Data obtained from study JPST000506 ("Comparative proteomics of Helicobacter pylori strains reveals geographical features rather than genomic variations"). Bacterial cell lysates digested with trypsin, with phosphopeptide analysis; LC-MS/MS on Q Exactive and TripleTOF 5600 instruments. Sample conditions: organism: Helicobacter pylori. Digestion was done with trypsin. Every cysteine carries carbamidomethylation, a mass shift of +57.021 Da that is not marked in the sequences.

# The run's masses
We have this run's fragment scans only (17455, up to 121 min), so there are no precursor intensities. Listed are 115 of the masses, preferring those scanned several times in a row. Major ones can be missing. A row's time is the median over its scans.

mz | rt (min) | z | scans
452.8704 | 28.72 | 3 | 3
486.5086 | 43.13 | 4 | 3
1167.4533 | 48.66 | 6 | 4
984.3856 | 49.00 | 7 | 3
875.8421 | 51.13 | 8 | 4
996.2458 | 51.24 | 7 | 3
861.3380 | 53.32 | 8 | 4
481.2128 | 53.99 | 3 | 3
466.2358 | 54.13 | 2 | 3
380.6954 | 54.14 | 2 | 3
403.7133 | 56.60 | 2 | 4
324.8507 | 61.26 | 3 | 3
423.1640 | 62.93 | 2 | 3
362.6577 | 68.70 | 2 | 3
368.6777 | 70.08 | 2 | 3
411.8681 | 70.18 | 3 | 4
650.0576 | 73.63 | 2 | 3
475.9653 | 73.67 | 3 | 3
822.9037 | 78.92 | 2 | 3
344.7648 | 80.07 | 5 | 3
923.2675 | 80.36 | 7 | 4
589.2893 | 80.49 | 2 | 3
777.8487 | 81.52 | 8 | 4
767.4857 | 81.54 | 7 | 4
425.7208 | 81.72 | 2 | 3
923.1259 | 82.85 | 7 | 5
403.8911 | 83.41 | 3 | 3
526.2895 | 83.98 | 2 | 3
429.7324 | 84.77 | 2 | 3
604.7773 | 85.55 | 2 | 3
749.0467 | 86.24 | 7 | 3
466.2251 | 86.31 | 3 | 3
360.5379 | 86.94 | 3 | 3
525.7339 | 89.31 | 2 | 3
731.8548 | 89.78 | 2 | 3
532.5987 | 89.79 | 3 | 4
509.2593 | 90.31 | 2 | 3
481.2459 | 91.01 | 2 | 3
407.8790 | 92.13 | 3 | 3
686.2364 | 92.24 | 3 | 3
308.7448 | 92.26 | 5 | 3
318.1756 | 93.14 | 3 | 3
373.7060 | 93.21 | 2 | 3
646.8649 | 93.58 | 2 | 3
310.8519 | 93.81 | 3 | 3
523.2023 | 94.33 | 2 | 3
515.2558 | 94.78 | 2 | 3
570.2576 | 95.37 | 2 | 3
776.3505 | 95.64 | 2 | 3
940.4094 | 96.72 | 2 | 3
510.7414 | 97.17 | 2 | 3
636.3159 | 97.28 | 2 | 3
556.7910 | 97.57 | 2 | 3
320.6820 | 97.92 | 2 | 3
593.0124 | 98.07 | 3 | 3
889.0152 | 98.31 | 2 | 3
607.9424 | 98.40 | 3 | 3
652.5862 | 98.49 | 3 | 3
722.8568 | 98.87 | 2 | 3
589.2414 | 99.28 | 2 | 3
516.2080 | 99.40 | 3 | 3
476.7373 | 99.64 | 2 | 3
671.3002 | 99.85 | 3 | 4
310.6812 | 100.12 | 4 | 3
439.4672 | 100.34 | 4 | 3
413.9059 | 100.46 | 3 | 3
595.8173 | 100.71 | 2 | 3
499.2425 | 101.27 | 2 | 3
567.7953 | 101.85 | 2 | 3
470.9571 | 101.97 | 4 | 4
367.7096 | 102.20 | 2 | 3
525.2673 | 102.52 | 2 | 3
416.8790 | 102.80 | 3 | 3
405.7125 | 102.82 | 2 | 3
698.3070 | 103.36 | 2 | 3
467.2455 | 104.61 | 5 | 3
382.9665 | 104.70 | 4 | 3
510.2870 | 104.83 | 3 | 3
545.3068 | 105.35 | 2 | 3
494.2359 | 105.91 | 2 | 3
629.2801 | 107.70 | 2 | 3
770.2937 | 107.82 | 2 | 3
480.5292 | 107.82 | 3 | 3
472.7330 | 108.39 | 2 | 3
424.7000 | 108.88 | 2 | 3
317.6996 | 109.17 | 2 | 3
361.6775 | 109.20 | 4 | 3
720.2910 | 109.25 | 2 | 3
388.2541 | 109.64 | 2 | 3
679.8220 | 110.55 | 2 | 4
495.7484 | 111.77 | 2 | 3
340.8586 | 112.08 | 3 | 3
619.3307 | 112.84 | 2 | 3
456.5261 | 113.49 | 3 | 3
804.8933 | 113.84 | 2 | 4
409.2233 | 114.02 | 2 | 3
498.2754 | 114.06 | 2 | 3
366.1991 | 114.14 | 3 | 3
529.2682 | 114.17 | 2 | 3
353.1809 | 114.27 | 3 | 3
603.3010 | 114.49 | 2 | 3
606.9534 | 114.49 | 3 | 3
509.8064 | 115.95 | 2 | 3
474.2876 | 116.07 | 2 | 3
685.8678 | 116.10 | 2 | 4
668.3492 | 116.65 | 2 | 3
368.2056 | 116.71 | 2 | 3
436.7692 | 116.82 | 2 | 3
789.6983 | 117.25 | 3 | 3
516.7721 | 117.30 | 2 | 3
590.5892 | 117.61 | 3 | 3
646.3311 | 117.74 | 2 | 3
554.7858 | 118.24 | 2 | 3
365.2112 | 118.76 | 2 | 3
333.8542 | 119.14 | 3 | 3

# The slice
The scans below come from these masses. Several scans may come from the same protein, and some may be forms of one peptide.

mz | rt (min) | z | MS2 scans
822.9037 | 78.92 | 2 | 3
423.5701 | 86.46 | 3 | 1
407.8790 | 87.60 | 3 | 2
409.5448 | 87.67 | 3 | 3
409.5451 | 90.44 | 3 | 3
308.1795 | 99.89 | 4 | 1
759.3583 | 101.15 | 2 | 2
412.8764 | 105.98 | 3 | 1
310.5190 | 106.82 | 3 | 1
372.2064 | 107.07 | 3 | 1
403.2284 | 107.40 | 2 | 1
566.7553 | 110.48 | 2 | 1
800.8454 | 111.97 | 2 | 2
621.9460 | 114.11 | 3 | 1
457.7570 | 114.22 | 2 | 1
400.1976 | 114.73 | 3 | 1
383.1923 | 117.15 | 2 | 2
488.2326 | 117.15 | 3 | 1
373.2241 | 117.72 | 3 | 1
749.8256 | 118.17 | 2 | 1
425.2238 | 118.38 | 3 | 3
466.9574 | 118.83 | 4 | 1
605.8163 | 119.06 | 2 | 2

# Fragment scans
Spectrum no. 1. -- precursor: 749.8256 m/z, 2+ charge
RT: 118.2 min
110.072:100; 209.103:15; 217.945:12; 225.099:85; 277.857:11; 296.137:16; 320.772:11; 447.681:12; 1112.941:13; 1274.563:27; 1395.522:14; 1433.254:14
Best hit: SHAGFEYTSDQEK - uncertain
Fragment matches: 110.07 is imm. H; 225.10 is b2+; 1274.56 is y11+; 296.14 is b3+; 209.10 is int(HA)

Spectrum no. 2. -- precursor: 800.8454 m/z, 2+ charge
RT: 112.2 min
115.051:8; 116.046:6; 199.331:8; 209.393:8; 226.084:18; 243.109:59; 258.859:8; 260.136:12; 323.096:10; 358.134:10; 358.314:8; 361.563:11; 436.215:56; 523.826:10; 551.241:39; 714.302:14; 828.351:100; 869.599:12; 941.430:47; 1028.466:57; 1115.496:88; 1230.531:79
Best hit: GANQDSSINYDSSSR - secure
Fragment matches: 828.35 is y7+; 1115.50 is y10+; 1230.53 is y11+; 243.11 is b3+; 1028.47 is y9+; 436.22 is y4+; 941.43 is y8+; 551.24 is y5+; 226.08 is b3-NH3+; 714.30 is y6+; 358.13 is int(NQD)

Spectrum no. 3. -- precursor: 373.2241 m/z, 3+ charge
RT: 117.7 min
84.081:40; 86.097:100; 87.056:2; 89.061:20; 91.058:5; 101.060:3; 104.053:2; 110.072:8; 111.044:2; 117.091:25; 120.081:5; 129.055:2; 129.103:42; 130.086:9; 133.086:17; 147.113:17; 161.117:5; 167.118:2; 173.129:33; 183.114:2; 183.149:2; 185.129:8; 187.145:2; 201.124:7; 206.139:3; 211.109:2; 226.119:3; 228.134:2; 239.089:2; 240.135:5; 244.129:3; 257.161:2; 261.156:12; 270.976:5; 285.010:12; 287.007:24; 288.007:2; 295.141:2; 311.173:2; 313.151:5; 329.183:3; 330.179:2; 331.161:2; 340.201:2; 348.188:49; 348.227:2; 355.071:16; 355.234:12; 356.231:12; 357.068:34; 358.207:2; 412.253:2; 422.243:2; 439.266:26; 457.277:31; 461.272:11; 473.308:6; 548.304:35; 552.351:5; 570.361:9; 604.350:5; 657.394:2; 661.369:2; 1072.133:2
Best hit: KQVTISISNK - secure
Fragment matches: 86.10 is imm. L/I; 348.19 is y3+; 129.10 is y1-H2O+; 84.08 is imm. K-NH3; 548.30 is y5+; 173.13 is int(VT-CO); 457.28 is b4+; 439.27 is b4-H2O+; 147.11 is y1+; 356.23 is b3+; 261.16 is y2+; 461.27 is y4+; 130.09 is y1-NH3+; 570.36 is b5+; 201.12 is int(VT); 240.14 is b2-NH3+; 552.35 is b5-H2O+; 244.13 is y2-NH3+; 329.18 is int(QVT); 331.16 is y3-NH3+; 87.06 is imm. N; 330.18 is y3-H2O+; 657.39 is b6+; 257.16 is b2+; 228.13 is int(QV); 311.17 is int(QVT-H2O); 183.11 is int(VT-H2O)

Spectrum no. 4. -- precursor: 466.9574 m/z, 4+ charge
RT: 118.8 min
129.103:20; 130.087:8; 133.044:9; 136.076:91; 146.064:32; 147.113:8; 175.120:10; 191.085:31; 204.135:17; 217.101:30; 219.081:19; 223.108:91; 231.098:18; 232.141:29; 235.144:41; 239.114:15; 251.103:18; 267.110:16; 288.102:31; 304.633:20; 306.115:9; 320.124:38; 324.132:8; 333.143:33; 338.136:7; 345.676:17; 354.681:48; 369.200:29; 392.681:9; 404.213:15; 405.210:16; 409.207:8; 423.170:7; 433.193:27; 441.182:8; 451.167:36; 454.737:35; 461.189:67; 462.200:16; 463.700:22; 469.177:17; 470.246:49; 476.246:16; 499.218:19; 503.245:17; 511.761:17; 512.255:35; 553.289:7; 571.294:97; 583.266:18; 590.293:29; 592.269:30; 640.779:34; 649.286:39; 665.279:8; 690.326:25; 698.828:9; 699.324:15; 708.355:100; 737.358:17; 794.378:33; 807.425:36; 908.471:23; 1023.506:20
Best hit: MSSYVNCN[Deamidated]TVHTTHGR - probable
Fragment matches: 708.36 is y6+; 571.29 is y5+; 136.08 is imm. Y; 223.11 is int(SY-CO); 470.25 is y4+; 354.68 is y6++; 649.29 is y11++; 320.12 is int(SSY-H2O); 451.17 is b4-H2O+; 807.43 is y7+; 512.26 is y9++; 454.74 is y8++; 640.78 is y11-NH3++; 191.09 is a2+; 288.10 is b3-H2O+; 592.27 is y10++; 369.20 is y3+; 232.14 is y2+; 433.19 is y11+++; 908.47 is y8+; 1023.51 is y9+; 219.08 is b2+; 251.10 is int(SY); 583.27 is y10-H2O++; 469.18 is b4+; 503.25 is y9-H2O++; 345.68 is y6-H2O++; 239.11 is int(HT); 404.21 is y7++; 699.32 is y12++ isotope; 175.12 is y1+; 306.12 is b3+; 133.04 is imm. C(cam); 698.83 is y12++; 441.18 is a4+; 553.29 is y5-H2O+; 338.14 is int(SSY)

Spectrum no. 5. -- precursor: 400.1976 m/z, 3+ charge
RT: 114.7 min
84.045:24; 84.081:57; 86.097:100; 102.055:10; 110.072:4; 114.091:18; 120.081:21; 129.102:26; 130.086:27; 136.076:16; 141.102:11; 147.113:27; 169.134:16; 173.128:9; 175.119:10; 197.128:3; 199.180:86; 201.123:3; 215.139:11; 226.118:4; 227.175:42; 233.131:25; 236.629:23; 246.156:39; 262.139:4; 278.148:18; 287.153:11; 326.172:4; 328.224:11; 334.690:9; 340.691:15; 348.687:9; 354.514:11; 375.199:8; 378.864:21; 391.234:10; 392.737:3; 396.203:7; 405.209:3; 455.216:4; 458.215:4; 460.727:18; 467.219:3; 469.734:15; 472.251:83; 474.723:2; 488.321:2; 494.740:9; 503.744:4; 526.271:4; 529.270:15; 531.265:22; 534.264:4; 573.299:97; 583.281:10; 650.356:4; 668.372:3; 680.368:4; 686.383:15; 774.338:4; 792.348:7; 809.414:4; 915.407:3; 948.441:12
Best hit: M[Oxidation]IEEYRVDK - secure
Fragment matches: 86.10 is imm. L/I; 84.08 is imm. K-NH3; 130.09 is y1-NH3+; 147.11 is y1+; 129.10 is y1-H2O+; 233.13 is a2+; 84.05 is imm. E-H2O; 378.86 is prec-CH4SO+++; 460.73 is y7-H2O++; 136.08 is imm. Y; 469.73 is y7++; 340.69 is y5++; 102.06 is imm. E; 396.20 is y6-H2O++; 680.37 is y5+; 534.26 is int(YRVD); 262.14 is y2+; 526.27 is y8++; 809.41 is y6+; 326.17 is b3-CH4SO+; 405.21 is y6++; 197.13 is b2-CH4SO+

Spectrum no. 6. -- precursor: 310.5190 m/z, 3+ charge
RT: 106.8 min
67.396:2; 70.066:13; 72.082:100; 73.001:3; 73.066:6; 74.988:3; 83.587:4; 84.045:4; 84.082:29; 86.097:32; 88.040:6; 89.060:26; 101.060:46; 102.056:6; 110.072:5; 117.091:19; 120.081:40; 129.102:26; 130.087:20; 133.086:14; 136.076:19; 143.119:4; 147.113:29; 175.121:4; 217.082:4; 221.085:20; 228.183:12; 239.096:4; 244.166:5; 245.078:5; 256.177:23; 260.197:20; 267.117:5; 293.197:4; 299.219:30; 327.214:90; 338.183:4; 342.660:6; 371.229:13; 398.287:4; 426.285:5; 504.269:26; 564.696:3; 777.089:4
Best hit: RVAVDELK - secure
Fragment matches: 72.08 is imm. V; 327.21 is b3+; 86.10 is imm. L/I; 299.22 is a3+; 147.11 is y1+; 84.08 is imm. K-NH3; 504.27 is y4+; 129.10 is y1-H2O+; 256.18 is b2+; 260.20 is y2+; 130.09 is y1-NH3+; 371.23 is y3-H2O+; 228.18 is a2+; 102.06 is imm. E; 88.04 is imm. D; 245.08 is int(DE); 426.29 is b4+; 217.08 is int(DE-CO); 84.05 is imm. E-H2O; 398.29 is a4+

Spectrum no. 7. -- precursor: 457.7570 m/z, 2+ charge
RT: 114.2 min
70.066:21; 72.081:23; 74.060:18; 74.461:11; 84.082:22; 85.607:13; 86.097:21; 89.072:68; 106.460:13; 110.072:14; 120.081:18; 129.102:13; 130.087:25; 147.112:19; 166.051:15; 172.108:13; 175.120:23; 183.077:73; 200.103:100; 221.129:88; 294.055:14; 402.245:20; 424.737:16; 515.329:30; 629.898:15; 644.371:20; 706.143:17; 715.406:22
Best hit: AQAEILNR - probable
Fragment matches: 200.10 is b2+; 183.08 is b2-NH3+; 515.33 is y4+; 175.12 is y1+; 715.41 is y6+; 86.10 is imm. L/I; 402.25 is y3+; 644.37 is y5+; 172.11 is a2+

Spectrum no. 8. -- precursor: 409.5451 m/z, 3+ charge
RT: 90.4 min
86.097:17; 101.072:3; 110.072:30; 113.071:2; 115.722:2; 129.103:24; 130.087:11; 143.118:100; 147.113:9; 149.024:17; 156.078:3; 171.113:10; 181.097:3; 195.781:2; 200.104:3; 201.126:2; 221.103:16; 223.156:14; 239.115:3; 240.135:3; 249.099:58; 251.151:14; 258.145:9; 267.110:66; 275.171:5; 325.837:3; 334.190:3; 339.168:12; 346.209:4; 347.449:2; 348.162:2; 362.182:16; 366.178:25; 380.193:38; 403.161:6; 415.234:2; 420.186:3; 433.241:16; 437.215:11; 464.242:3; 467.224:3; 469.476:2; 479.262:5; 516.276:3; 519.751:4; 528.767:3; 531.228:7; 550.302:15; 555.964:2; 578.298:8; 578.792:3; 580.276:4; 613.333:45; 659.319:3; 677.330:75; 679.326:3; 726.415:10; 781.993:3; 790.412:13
Best hit: AVEHLPM[Oxidation]SAQK - favoured
Fragment matches: 143.12 is a2+; 677.33 is y6+; 267.11 is int(EH); 249.10 is int(EH-H2O); 613.33 is y6-CH4SO+; 380.19 is int(EHL); 110.07 is imm. H; 366.18 is int(VEH); 129.10 is y1-H2O+; 86.10 is imm. L/I; 433.24 is y4+; 362.18 is int(EHL-H2O); 550.30 is b5+; 251.15 is int(HL); 223.16 is int(HL-CO); 790.41 is y7+; 339.17 is y6++; 130.09 is y1-NH3+; 437.22 is b4+; 171.11 is b2+; 726.42 is y7-CH4SO+; 258.15 is y2-NH3+; 147.11 is y1+; 578.30 is y10++; 479.26 is int(VEHL); 275.17 is y2+; 346.21 is y3+; 580.28 is y5+; 519.75 is y9-H2O++; 464.24 is y8++; 516.28 is y5-CH4SO+; 659.32 is y6-H2O+; 200.10 is int(AQ); 101.07 is imm. Q; 239.12 is int(EH-CO); 528.77 is y9++; 415.23 is y4-H2O+

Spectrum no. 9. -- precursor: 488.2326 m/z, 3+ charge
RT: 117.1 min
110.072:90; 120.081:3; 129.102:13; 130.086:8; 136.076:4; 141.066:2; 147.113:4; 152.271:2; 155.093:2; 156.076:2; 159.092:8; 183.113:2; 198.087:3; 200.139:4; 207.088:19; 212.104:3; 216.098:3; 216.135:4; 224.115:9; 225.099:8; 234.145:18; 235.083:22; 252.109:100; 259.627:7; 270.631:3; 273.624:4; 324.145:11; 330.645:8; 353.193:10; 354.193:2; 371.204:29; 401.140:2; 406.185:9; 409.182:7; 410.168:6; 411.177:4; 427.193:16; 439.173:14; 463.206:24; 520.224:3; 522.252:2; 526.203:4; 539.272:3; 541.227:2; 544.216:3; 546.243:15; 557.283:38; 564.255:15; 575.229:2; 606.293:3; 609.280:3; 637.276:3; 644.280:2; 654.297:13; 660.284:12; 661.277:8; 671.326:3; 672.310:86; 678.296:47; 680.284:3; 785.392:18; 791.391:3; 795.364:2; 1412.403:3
Best hit: HNPGGTNIN[Deamidated]WHSK - secure
Fragment matches: 252.11 is b2+; 110.07 is imm. H; 672.31 is y5+; 678.30 is b7+; 557.28 is y4+; 371.20 is y3+; 463.21 is b5+; 235.08 is b2-NH3+; 207.09 is int(HS-H2O); 234.15 is y2+; 785.39 is y6+; 427.19 is int(PGGTN); 564.26 is b6+; 546.24 is b6-H2O+; 439.17 is int(N[Deamidated]WH); 129.10 is y1-H2O+; 654.30 is y5-H2O+; 660.28 is b7-H2O+; 324.15 is int(WH); 353.19 is y3-H2O+; 224.12 is a2+; 406.19 is b4+; 225.10 is int(HS); 159.09 is imm. W; 130.09 is y1-NH3+; 330.65 is b7-H2O++; 411.18 is int(WHS); 526.20 is int(N[Deamidated]WHS); 216.14 is y2-H2O+; 273.62 is b6-H2O++; 147.11 is y1+; 606.29 is y11++; 539.27 is y4-H2O+; 270.63 is y4-NH3++; 212.10 is int(NP); 198.09 is int(TN-H2O); 216.10 is int(TN)

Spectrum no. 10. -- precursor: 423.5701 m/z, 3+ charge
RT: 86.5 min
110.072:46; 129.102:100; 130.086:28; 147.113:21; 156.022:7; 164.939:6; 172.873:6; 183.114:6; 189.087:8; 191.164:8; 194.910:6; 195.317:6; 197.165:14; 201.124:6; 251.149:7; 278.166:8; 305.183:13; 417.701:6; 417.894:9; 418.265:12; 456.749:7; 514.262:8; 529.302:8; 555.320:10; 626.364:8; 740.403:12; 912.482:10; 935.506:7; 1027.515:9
Best hit: KIDTANAHLSAK - secure
Fragment matches: 129.10 is y1-H2O+; 110.07 is imm. H; 130.09 is y1-NH3+; 147.11 is y1+; 305.18 is y3+; 418.27 is y4+; 740.40 is y7+; 555.32 is y5+; 912.48 is y9+; 1027.52 is y10+; 417.89 is prec-NH3+++; 514.26 is y10++; 529.30 is b5+; 626.36 is y6+; 278.17 is y5++; 456.75 is y9++; 251.15 is int(HL); 417.70 is b8-NH3++; 201.12 is y2-NH3+

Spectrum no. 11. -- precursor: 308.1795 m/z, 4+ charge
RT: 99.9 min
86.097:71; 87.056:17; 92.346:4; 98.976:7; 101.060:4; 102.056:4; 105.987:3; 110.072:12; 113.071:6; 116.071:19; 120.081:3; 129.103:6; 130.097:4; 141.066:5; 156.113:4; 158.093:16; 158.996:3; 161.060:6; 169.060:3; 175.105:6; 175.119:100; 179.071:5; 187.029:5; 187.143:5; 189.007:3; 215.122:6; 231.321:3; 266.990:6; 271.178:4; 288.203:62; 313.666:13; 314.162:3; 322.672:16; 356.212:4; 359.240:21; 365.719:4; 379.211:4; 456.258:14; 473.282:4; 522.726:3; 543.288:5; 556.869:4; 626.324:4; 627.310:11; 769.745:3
Best hit: KREETLNALR - secure
Fragment matches: 175.12 is y1+; 86.10 is imm. L/I; 288.20 is y2+; 359.24 is y3+; 87.06 is imm. N; 158.09 is y1-NH3+; 322.67 is b5++; 456.26 is y4-NH3+; 313.67 is b5-H2O++; 627.31 is b5-NH3+; 543.29 is b4+; 626.32 is b5-H2O+; 473.28 is y4+; 379.21 is b6++; 271.18 is y2-NH3+; 102.06 is imm. E

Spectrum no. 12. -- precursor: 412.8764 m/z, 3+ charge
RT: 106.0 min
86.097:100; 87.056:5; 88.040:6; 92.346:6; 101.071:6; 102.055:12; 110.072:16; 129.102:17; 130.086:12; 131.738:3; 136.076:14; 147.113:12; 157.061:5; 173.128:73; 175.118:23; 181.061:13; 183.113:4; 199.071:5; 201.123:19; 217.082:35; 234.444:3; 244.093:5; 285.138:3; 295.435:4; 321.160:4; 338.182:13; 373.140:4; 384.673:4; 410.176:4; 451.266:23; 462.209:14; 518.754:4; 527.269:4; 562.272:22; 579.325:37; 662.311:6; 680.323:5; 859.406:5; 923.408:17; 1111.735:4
Best hit: ISLNEEEM[Oxidation]KK - secure
Fragment matches: 86.10 is imm. L/I; 173.13 is a2+; 562.27 is y9++; 201.12 is b2+; 129.10 is y1-H2O+; 923.41 is y7+; 462.21 is y7++; 147.11 is y1+; 102.06 is imm. E; 130.09 is y1-NH3+; 662.31 is y5-H2O+; 680.32 is y5+; 244.09 is int(NE); 87.06 is imm. N; 518.75 is y8++; 183.11 is b2-H2O+

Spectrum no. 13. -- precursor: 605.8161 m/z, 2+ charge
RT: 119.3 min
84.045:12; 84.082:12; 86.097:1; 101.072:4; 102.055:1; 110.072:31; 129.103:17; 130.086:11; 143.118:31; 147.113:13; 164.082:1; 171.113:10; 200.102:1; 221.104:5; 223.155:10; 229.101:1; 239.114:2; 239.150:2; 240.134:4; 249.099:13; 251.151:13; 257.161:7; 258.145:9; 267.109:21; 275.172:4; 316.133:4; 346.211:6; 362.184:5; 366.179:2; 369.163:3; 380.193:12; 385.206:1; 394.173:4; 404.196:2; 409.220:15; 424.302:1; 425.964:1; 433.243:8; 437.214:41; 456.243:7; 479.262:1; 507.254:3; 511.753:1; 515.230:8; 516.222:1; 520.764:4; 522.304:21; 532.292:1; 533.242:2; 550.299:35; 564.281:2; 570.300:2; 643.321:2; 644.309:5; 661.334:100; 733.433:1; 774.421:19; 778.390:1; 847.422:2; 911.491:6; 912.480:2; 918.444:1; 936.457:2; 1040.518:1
Best hit: AVEHLPMSAQK - favoured
Fragment matches: 661.33 is y6+; 437.21 is b4+; 550.30 is b5+; 110.07 is imm. H; 143.12 is a2+; 522.30 is a5+; 267.11 is int(EH); 774.42 is y7+; 129.10 is y1-H2O+; 409.22 is a4+; 249.10 is int(EH-H2O); 251.15 is int(HL); 147.11 is y1+; 380.19 is int(EHL); 84.05 is imm. E-H2O; 84.08 is imm. K-NH3; 130.09 is y1-NH3+; 171.11 is b2+; 223.16 is int(HL-CO); 258.15 is y2-NH3+; 515.23 is int(PMSAQ); 433.24 is y4+; 456.24 is y8++; 257.16 is y2-H2O+; 346.21 is y3+; 644.31 is y6-NH3+; 362.18 is int(EHL-H2O); 101.07 is imm. Q; 520.76 is y9++; 275.17 is y2+; 316.13 is int(PMS); 643.32 is y6-H2O+; 564.28 is y5+; 570.30 is y10++; 936.46 is b9+; 366.18 is int(VEH); 847.42 is b8-H2O+; 239.11 is int(EH-CO); 511.75 is y9-H2O++; 918.44 is b9-H2O+; 86.10 is imm. L/I; 229.10 is int(PM); 479.26 is int(VEHL); 778.39 is b7+; 200.10 is int(AQ); 532.29 is b5-H2O+; 1040.52 is y9+; 102.06 is imm. E

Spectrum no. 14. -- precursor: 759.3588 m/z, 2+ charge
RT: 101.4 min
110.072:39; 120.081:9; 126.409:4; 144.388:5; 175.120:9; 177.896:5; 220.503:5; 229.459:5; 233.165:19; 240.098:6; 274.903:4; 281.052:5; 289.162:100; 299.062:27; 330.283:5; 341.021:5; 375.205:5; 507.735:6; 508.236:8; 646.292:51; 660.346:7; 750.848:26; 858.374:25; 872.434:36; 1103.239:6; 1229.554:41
Best hit: FINERPDNQDGGR - secure
Fragment matches: 289.16 is y3+; 646.29 is y6+; 1229.55 is b10+; 872.43 is b7+; 750.85 is prec-NH3++; 858.37 is y8+; 233.17 is a2+; 120.08 is imm. F; 175.12 is y1+; 660.35 is b5+; 507.74 is y9++; 375.21 is b3+

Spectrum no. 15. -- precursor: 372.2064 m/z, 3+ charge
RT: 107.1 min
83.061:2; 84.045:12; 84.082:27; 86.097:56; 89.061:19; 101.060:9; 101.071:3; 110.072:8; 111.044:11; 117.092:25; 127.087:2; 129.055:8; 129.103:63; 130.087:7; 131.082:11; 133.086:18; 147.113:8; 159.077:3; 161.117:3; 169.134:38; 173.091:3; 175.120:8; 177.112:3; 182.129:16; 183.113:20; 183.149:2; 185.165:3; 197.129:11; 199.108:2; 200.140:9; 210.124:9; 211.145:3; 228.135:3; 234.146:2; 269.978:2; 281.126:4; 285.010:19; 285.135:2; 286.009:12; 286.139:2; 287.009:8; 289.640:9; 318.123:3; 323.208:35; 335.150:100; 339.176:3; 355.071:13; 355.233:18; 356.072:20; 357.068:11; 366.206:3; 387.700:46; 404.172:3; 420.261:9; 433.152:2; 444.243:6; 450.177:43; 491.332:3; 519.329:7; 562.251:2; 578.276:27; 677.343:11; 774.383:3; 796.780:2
Best hit: QVLPVKN[Deamidated]CR - secure
Fragment matches: 335.15 is y2+; 86.10 is imm. L/I; 387.70 is y6++; 450.18 is y3+; 169.13 is int(PV-CO); 323.21 is b3-H2O+; 84.08 is imm. K-NH3; 578.28 is y4+; 84.05 is imm. Q-NH3; 197.13 is int(PV); 677.34 is y5+; 200.14 is a2+; 289.64 is y4++; 420.26 is b4-H2O+; 210.12 is b2-H2O+; 175.12 is y1+; 519.33 is b5-H2O+; 444.24 is y7++; 281.13 is y4-NH3++; 339.18 is y5++; 774.38 is y6+; 228.14 is b2+; 101.07 is a1+; 318.12 is y2-NH3+; 366.21 is prec-H2O+++; 211.15 is int(LP); 433.15 is y3-NH3+; 183.15 is int(LP-CO)

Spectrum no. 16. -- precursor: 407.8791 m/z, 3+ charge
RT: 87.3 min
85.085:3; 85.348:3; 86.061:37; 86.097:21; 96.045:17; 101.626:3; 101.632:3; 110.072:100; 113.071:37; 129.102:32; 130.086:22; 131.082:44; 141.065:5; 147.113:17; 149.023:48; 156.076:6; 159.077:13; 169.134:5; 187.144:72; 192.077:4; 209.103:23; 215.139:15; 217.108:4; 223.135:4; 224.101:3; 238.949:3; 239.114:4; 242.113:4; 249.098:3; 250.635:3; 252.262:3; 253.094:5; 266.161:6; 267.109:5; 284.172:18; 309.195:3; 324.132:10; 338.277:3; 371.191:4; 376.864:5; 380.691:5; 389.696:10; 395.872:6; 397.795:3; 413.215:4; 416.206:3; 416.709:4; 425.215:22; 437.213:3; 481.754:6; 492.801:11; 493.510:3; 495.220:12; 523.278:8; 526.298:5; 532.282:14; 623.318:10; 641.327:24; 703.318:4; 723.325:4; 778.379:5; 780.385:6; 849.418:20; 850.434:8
Best hit: GTTIAHDIEHK - secure
Fragment matches: 110.07 is imm. H; 187.14 is int(TI-CO); 131.08 is a2+; 129.10 is y1-H2O+; 641.33 is y5+; 209.10 is int(AH); 425.22 is y7++; 130.09 is y1-NH3+; 86.10 is imm. L/I; 849.42 is y7+; 284.17 is y2+; 147.11 is y1+; 215.14 is int(TI); 532.28 is y9++; 159.08 is b2+; 495.22 is int(HDIE); 389.70 is y6++; 324.13 is int(AHD); 623.32 is y5-H2O+; 523.28 is y9-H2O++; 481.75 is y8++; 266.16 is y2-H2O+; 526.30 is y4+; 267.11 is int(EH); 253.09 is int(HD); 380.69 is y6-H2O++; 141.07 is b2-H2O+; 778.38 is y6+; 242.11 is b3-H2O+; 413.22 is y3+; 239.11 is int(EH-CO); 416.21 is y7-H2O++; 437.21 is int(IAHD); 249.10 is int(EH-H2O)

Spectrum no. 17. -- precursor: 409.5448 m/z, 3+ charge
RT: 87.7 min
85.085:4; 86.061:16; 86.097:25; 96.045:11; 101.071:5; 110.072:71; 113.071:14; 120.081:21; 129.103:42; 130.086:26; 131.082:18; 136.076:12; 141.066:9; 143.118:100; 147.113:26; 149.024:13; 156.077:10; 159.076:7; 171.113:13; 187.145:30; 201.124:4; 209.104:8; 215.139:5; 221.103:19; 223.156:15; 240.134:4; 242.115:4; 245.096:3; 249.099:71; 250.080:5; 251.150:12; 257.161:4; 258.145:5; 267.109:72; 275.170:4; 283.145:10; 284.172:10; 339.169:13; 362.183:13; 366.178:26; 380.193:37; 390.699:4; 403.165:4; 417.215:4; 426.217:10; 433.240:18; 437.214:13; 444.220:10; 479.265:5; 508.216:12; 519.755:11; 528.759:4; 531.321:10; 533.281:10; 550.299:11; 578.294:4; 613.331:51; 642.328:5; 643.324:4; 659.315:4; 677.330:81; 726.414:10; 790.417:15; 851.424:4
Best hit: AVEHLPM[Oxidation]SAQK - favoured
Fragment matches: 143.12 is a2+; 677.33 is y6+; 110.07 is imm. H; 613.33 is y6-CH4SO+; 129.10 is y1-H2O+; 380.19 is int(EHL); 366.18 is int(VEH); 147.11 is y1+; 130.09 is y1-NH3+; 86.10 is imm. L/I; 433.24 is y4+; 790.42 is y7+; 362.18 is int(EHL-H2O); 437.21 is b4+; 171.11 is b2+; 339.17 is y6++; 519.76 is y9-H2O++; 550.30 is b5+; 726.41 is y7-CH4SO+; 101.07 is imm. Q; 479.27 is int(VEHL); 258.15 is y2-NH3+; 528.76 is y9++; 257.16 is y2-H2O+; 275.17 is y2+; 578.29 is y10++; 403.17 is int(PM[Oxidation]SA); 659.32 is y6-H2O+

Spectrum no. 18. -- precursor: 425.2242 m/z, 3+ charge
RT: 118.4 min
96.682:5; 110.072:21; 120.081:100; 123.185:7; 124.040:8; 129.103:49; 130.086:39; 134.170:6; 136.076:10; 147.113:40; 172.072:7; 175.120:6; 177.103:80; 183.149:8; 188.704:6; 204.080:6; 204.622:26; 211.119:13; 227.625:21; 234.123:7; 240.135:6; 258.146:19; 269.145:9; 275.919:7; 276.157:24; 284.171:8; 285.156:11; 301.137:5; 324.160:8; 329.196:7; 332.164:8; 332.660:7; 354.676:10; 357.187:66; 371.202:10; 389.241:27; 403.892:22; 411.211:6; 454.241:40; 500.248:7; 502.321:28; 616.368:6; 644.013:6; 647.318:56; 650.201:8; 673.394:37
Best hit: AREPM[Oxidation]GNLLEK - secure
Fragment matches: 357.19 is b3+; 129.10 is y1-H2O+; 147.11 is y1+; 454.24 is b4+; 130.09 is y1-NH3+; 673.39 is y6+; 502.32 is y4+; 389.24 is y3+; 276.16 is y2+; 403.89 is prec-CH4SO+++; 227.63 is b4++; 258.15 is y2-H2O+; 211.12 is b2-NH3+; 285.16 is int(GNL); 172.07 is int(GN); 329.20 is a3+; 616.37 is y5+; 301.14 is b5++

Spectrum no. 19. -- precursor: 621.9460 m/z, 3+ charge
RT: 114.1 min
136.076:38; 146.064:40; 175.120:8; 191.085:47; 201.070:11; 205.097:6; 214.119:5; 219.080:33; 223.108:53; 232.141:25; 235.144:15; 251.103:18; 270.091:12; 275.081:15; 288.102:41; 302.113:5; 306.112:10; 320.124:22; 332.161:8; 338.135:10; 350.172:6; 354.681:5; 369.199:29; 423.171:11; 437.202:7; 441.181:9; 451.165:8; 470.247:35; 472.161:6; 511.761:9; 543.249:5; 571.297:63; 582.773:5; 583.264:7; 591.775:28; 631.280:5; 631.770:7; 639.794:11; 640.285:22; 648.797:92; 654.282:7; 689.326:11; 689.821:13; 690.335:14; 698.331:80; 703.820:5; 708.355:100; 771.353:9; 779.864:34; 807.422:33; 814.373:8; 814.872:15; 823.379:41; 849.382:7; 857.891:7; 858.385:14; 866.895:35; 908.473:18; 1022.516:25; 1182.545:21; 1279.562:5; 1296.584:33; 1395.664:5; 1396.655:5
Relative to scan 4, the neutral mass is about 0.98 Da lighter. The peaks in common include that scan's y2+, y3+, y4+, y5+, y6+, y6++, y7+ and y8+. Moved by the same mass, divided by the ion's charge: that scan's y9+ to 1022.52, y9++ to 511.76, y10++ to 591.78, y11++ to 648.80, y12++ to 698.33.
Best hit: MSSYVNCNTVHTTHGR - secure
Fragment matches: 708.36 is y6+; 648.80 is y11++; 698.33 is y12++; 571.30 is y5+; 223.11 is int(SY-CO); 191.09 is a2+; 823.38 is y14++; 288.10 is b3-H2O+; 136.08 is imm. Y; 866.90 is y15++; 470.25 is y4+; 779.86 is y13++; 219.08 is b2+; 1296.58 is y11+; 807.42 is y7+; 369.20 is y3+; 591.78 is y10++; 1022.52 is y9+; 232.14 is y2+; 320.12 is int(SSY-H2O); 640.29 is y11-NH3++; 1182.55 is y10+; 908.47 is y8+; 251.10 is int(SY); 275.08 is int(NC); 814.87 is y14-NH3++; 858.39 is y15-NH3++; 689.82 is y12-NH3++; 639.79 is y11-H2O++; 201.07 is b2-H2O+; 689.33 is y12-H2O++; 338.14 is int(SSY); 306.11 is b3+; 771.35 is y13-NH3++; 511.76 is y9++; 451.17 is b4-H2O+; 175.12 is y1+; 814.37 is y14-H2O++; 332.16 is int(SYV-H2O); 857.89 is y15-H2O++; 437.20 is int(SSYV); 583.26 is y10-NH3++; 350.17 is int(SYV); 354.68 is y6++; 582.77 is y10-H2O++; 1279.56 is y11-NH3+; 214.12 is int(VN); 1395.66 is y12+

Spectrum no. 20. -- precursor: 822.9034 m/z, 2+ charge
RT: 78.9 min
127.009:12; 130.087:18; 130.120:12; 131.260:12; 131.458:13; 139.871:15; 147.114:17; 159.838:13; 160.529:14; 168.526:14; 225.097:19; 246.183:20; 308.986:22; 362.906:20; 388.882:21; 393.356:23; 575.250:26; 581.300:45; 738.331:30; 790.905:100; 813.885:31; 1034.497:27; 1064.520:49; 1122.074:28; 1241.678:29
Best hit: TTHSSHSGGLVSTM[Oxidation]VK - uncertain
Fragment matches: 790.91 is prec-CH4SO++; 1064.52 is b11+; 581.30 is y5+; 813.89 is prec-H2O++; 246.18 is y2+; 130.09 is y1-NH3+; 147.11 is y1+

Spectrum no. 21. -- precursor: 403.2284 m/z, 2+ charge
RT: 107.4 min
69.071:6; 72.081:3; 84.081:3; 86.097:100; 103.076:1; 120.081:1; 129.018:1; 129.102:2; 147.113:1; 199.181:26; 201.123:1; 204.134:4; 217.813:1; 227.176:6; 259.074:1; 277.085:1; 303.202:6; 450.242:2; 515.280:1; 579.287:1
Best hit: ILEM[Oxidation]GVK - probable
Fragment matches: 86.10 is imm. L/I; 199.18 is a2+; 303.20 is y3+; 227.18 is b2+; 72.08 is imm. V; 84.08 is imm. K-NH3; 129.10 is y1-H2O+; 450.24 is y4+; 259.07 is int(EM[Oxidation]-H2O); 277.09 is int(EM[Oxidation]); 579.29 is y5+; 515.28 is y5-CH4SO+; 147.11 is y1+

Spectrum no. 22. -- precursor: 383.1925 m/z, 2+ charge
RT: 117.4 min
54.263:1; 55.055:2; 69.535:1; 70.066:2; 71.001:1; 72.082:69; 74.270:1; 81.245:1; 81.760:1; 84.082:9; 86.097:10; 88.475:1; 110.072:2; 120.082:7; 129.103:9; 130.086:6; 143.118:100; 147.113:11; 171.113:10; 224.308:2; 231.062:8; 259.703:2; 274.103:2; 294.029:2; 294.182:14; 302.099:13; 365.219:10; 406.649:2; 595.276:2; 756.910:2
Best hit: AVDDAFK - probable
Fragment matches: 143.12 is a2+; 72.08 is imm. V; 294.18 is y2+; 302.10 is int(DDA); 147.11 is y1+; 365.22 is y3+; 171.11 is b2+; 129.10 is y1-H2O+; 84.08 is imm. K-NH3; 231.06 is int(DD); 120.08 is imm. F; 130.09 is y1-NH3+; 595.28 is y5+

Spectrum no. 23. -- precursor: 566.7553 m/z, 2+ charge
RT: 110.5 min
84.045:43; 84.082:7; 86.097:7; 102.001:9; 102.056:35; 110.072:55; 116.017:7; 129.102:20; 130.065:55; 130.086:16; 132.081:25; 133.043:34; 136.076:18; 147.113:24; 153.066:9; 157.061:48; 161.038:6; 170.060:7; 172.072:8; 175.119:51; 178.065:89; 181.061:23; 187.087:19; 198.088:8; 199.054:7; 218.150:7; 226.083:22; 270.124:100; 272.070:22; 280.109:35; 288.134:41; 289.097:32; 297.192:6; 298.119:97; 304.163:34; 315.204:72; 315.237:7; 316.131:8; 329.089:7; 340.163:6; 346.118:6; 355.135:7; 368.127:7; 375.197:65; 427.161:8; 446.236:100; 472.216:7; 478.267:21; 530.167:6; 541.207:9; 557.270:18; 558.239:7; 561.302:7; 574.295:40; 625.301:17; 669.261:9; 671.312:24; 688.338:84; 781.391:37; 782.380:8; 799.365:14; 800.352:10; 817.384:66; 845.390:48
Best hit: EWENQAAER - secure
Fragment matches: 446.24 is y4+; 298.12 is b2-H2O+; 688.34 is y6+; 817.38 is y7+; 375.20 is y3+; 175.12 is y1+; 84.05 is imm. E-H2O; 288.13 is a2+; 574.30 is y5+; 102.06 is a1+; 304.16 is y2+; 671.31 is y6-NH3+; 557.27 is y5-NH3+; 799.37 is y7-H2O+; 800.35 is y7-NH3+; 669.26 is b5-H2O+; 541.21 is b4-H2O+; 316.13 is b2+; 427.16 is b3-H2O+; 558.24 is prec-NH3++

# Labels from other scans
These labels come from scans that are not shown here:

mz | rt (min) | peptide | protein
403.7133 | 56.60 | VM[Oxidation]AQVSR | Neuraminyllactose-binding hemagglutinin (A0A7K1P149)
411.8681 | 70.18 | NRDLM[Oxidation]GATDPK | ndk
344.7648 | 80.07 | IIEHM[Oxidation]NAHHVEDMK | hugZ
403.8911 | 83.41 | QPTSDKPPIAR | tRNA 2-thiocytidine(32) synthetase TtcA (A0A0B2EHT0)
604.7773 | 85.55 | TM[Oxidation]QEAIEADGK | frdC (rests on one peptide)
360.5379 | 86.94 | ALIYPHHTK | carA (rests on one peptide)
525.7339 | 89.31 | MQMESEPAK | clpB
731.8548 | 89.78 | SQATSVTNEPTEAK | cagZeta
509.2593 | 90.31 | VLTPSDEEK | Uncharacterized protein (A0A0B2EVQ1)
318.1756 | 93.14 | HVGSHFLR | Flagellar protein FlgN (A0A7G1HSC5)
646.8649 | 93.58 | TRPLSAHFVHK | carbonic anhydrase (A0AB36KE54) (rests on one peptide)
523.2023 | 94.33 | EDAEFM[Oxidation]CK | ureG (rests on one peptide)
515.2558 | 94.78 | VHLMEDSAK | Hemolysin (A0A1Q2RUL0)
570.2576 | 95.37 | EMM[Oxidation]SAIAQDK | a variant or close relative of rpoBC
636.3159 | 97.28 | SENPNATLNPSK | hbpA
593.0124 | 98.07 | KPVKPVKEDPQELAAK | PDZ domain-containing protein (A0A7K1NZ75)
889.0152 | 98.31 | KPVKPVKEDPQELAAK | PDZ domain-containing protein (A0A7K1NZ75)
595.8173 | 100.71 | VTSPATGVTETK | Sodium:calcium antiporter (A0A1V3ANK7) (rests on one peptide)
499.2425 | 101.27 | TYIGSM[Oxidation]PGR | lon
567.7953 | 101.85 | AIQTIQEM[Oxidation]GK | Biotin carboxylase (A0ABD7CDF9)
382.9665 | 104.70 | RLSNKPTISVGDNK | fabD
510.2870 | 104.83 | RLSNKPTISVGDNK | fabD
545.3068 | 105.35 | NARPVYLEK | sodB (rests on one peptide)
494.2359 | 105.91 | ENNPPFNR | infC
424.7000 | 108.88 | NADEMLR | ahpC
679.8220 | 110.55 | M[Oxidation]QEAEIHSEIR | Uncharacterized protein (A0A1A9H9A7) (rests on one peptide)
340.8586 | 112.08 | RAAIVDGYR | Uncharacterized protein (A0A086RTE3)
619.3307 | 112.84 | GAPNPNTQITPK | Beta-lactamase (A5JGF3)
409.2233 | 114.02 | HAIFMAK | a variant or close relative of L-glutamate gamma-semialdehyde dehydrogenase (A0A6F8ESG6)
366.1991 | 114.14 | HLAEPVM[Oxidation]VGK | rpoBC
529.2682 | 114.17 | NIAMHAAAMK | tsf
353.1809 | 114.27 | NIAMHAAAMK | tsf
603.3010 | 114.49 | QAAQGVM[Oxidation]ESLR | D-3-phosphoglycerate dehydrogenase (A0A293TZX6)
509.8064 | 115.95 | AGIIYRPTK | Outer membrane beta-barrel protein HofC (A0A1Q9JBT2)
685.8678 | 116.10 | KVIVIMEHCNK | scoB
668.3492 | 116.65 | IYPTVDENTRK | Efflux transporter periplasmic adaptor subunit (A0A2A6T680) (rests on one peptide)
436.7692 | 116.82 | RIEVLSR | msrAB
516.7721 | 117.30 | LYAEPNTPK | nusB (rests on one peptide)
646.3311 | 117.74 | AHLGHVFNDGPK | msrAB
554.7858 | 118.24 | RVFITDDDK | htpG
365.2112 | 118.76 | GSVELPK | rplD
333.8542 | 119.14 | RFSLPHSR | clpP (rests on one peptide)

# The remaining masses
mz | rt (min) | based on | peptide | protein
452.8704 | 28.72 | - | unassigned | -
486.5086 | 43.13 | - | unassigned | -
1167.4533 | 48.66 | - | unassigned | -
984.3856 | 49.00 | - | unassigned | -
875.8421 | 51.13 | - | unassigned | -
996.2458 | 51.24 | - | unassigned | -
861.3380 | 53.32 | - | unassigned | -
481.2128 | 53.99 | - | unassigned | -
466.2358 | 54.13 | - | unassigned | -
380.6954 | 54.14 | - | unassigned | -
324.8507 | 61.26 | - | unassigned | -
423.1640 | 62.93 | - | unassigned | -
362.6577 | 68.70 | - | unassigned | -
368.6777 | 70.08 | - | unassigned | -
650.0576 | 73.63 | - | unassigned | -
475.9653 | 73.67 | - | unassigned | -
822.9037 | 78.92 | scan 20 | TTHSSHSGGLVSTM[Oxidation]VK (uncertain) | hpaA, if the peptide is right
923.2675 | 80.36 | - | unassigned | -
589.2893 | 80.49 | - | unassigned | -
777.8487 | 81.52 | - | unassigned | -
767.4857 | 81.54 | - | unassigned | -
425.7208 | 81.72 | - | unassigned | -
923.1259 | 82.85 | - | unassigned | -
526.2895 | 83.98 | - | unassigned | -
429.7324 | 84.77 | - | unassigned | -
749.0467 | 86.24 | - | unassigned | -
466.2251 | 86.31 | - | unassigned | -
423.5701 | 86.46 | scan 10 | KIDTANAHLSAK | a variant or close relative of tig
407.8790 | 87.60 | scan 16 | GTTIAHDIEHK | rpsE
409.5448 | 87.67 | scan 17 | AVEHLPM[Oxidation]SAQK (uncertain) | -
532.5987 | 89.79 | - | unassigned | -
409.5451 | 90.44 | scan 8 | AVEHLPM[Oxidation]SAQK (uncertain) | -
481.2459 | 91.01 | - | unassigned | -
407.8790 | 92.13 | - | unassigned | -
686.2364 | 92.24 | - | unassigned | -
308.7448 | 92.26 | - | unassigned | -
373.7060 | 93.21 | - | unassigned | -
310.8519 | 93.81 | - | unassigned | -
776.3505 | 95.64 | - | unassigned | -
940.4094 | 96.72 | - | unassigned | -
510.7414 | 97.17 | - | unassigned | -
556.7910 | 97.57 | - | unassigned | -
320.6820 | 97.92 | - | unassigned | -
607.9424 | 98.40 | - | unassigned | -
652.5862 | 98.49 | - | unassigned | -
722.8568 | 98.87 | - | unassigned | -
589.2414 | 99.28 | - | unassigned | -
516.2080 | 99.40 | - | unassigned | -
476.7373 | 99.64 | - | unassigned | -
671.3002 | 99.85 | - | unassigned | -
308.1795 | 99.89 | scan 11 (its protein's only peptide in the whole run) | KREETLNALR | Lipoprotein (A0AAE7TS54) (rests on one peptide)
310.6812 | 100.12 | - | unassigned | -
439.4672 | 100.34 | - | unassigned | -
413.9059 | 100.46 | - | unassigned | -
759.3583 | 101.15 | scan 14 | FINERPDNQDGGR | TonB-dependent receptor family protein (A0A7K1P0Z6)
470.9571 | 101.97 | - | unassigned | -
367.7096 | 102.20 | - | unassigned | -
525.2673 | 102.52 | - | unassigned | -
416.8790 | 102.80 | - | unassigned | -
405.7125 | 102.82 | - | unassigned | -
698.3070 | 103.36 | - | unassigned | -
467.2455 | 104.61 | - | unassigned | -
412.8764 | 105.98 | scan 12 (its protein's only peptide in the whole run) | ISLNEEEM[Oxidation]KK | Peptidylprolyl isomerase (A0ABD7CCM7) (rests on one peptide)
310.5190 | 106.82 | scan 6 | RVAVDELK | CopG family transcriptional regulator (A0AB37V0A3)
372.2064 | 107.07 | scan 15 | QVLPVKN[Deamidated]CR | ureB
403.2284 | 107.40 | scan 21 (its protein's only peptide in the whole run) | ILEM[Oxidation]GVK | DNA topoisomerase (A0A3G1LXG7) (rests on one peptide)
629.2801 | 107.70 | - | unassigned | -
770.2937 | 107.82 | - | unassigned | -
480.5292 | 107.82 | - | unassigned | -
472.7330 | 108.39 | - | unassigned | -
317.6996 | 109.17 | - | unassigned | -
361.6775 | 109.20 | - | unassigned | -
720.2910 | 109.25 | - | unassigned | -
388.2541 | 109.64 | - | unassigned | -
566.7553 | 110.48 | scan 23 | EWENQAAER | a variant or close relative of TonB-dependent receptor family protein (A0A7K1P0Z6)
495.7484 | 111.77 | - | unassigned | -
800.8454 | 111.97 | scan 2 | GANQDSSINYDSSSR | CopG family transcriptional regulator (A0AB37V0A3)
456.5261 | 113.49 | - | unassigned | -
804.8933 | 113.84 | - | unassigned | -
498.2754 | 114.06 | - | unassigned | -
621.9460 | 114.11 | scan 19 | MSSYVNCNTVHTTHGR | korB
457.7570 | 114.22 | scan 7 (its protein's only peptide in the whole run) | AQAEILNR | babB (rests on one peptide)
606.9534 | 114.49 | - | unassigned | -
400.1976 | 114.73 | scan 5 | M[Oxidation]IEEYRVDK | acsA
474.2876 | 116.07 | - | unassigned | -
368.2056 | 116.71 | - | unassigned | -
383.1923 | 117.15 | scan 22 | AVDDAFK | rpsE
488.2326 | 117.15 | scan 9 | HNPGGTNIN[Deamidated]WHSK | hopE
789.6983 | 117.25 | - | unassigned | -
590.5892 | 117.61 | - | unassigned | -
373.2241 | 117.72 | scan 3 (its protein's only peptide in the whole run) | KQVTISISNK | Biopolymer transporter ExbD (A0ABD7CDU2) (rests on one peptide)
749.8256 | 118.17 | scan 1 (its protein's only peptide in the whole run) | SHAGFEYTSDQEK (uncertain) | mfd, if the peptide is right (rests on one peptide)
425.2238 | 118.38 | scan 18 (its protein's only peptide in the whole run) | AREPM[Oxidation]GNLLEK | a variant or close relative of ilvC (rests on one peptide)
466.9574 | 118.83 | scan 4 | MSSYVNCN[Deamidated]TVHTTHGR | korB
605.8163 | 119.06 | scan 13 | AVEHLPMSAQK (uncertain) | -

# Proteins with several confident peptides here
- Scans 2 and 6: 2 peptides of CopG family transcriptional regulator (EC547_02820, A0AB37V0A3). These scans cover residues 14-21 and 66-80 of its 81 residues.
- Scans 14 and 23: 2 peptides of TonB-dependent receptor family protein (F7218_04630, A0A7K1P0Z6) or of its close relatives.
- Scans 16 and 22: 2 peptides of Small ribosomal subunit protein uS5 (rpsE, P66572). These scans cover residues 61-67 and 76-86 of its 147 residues.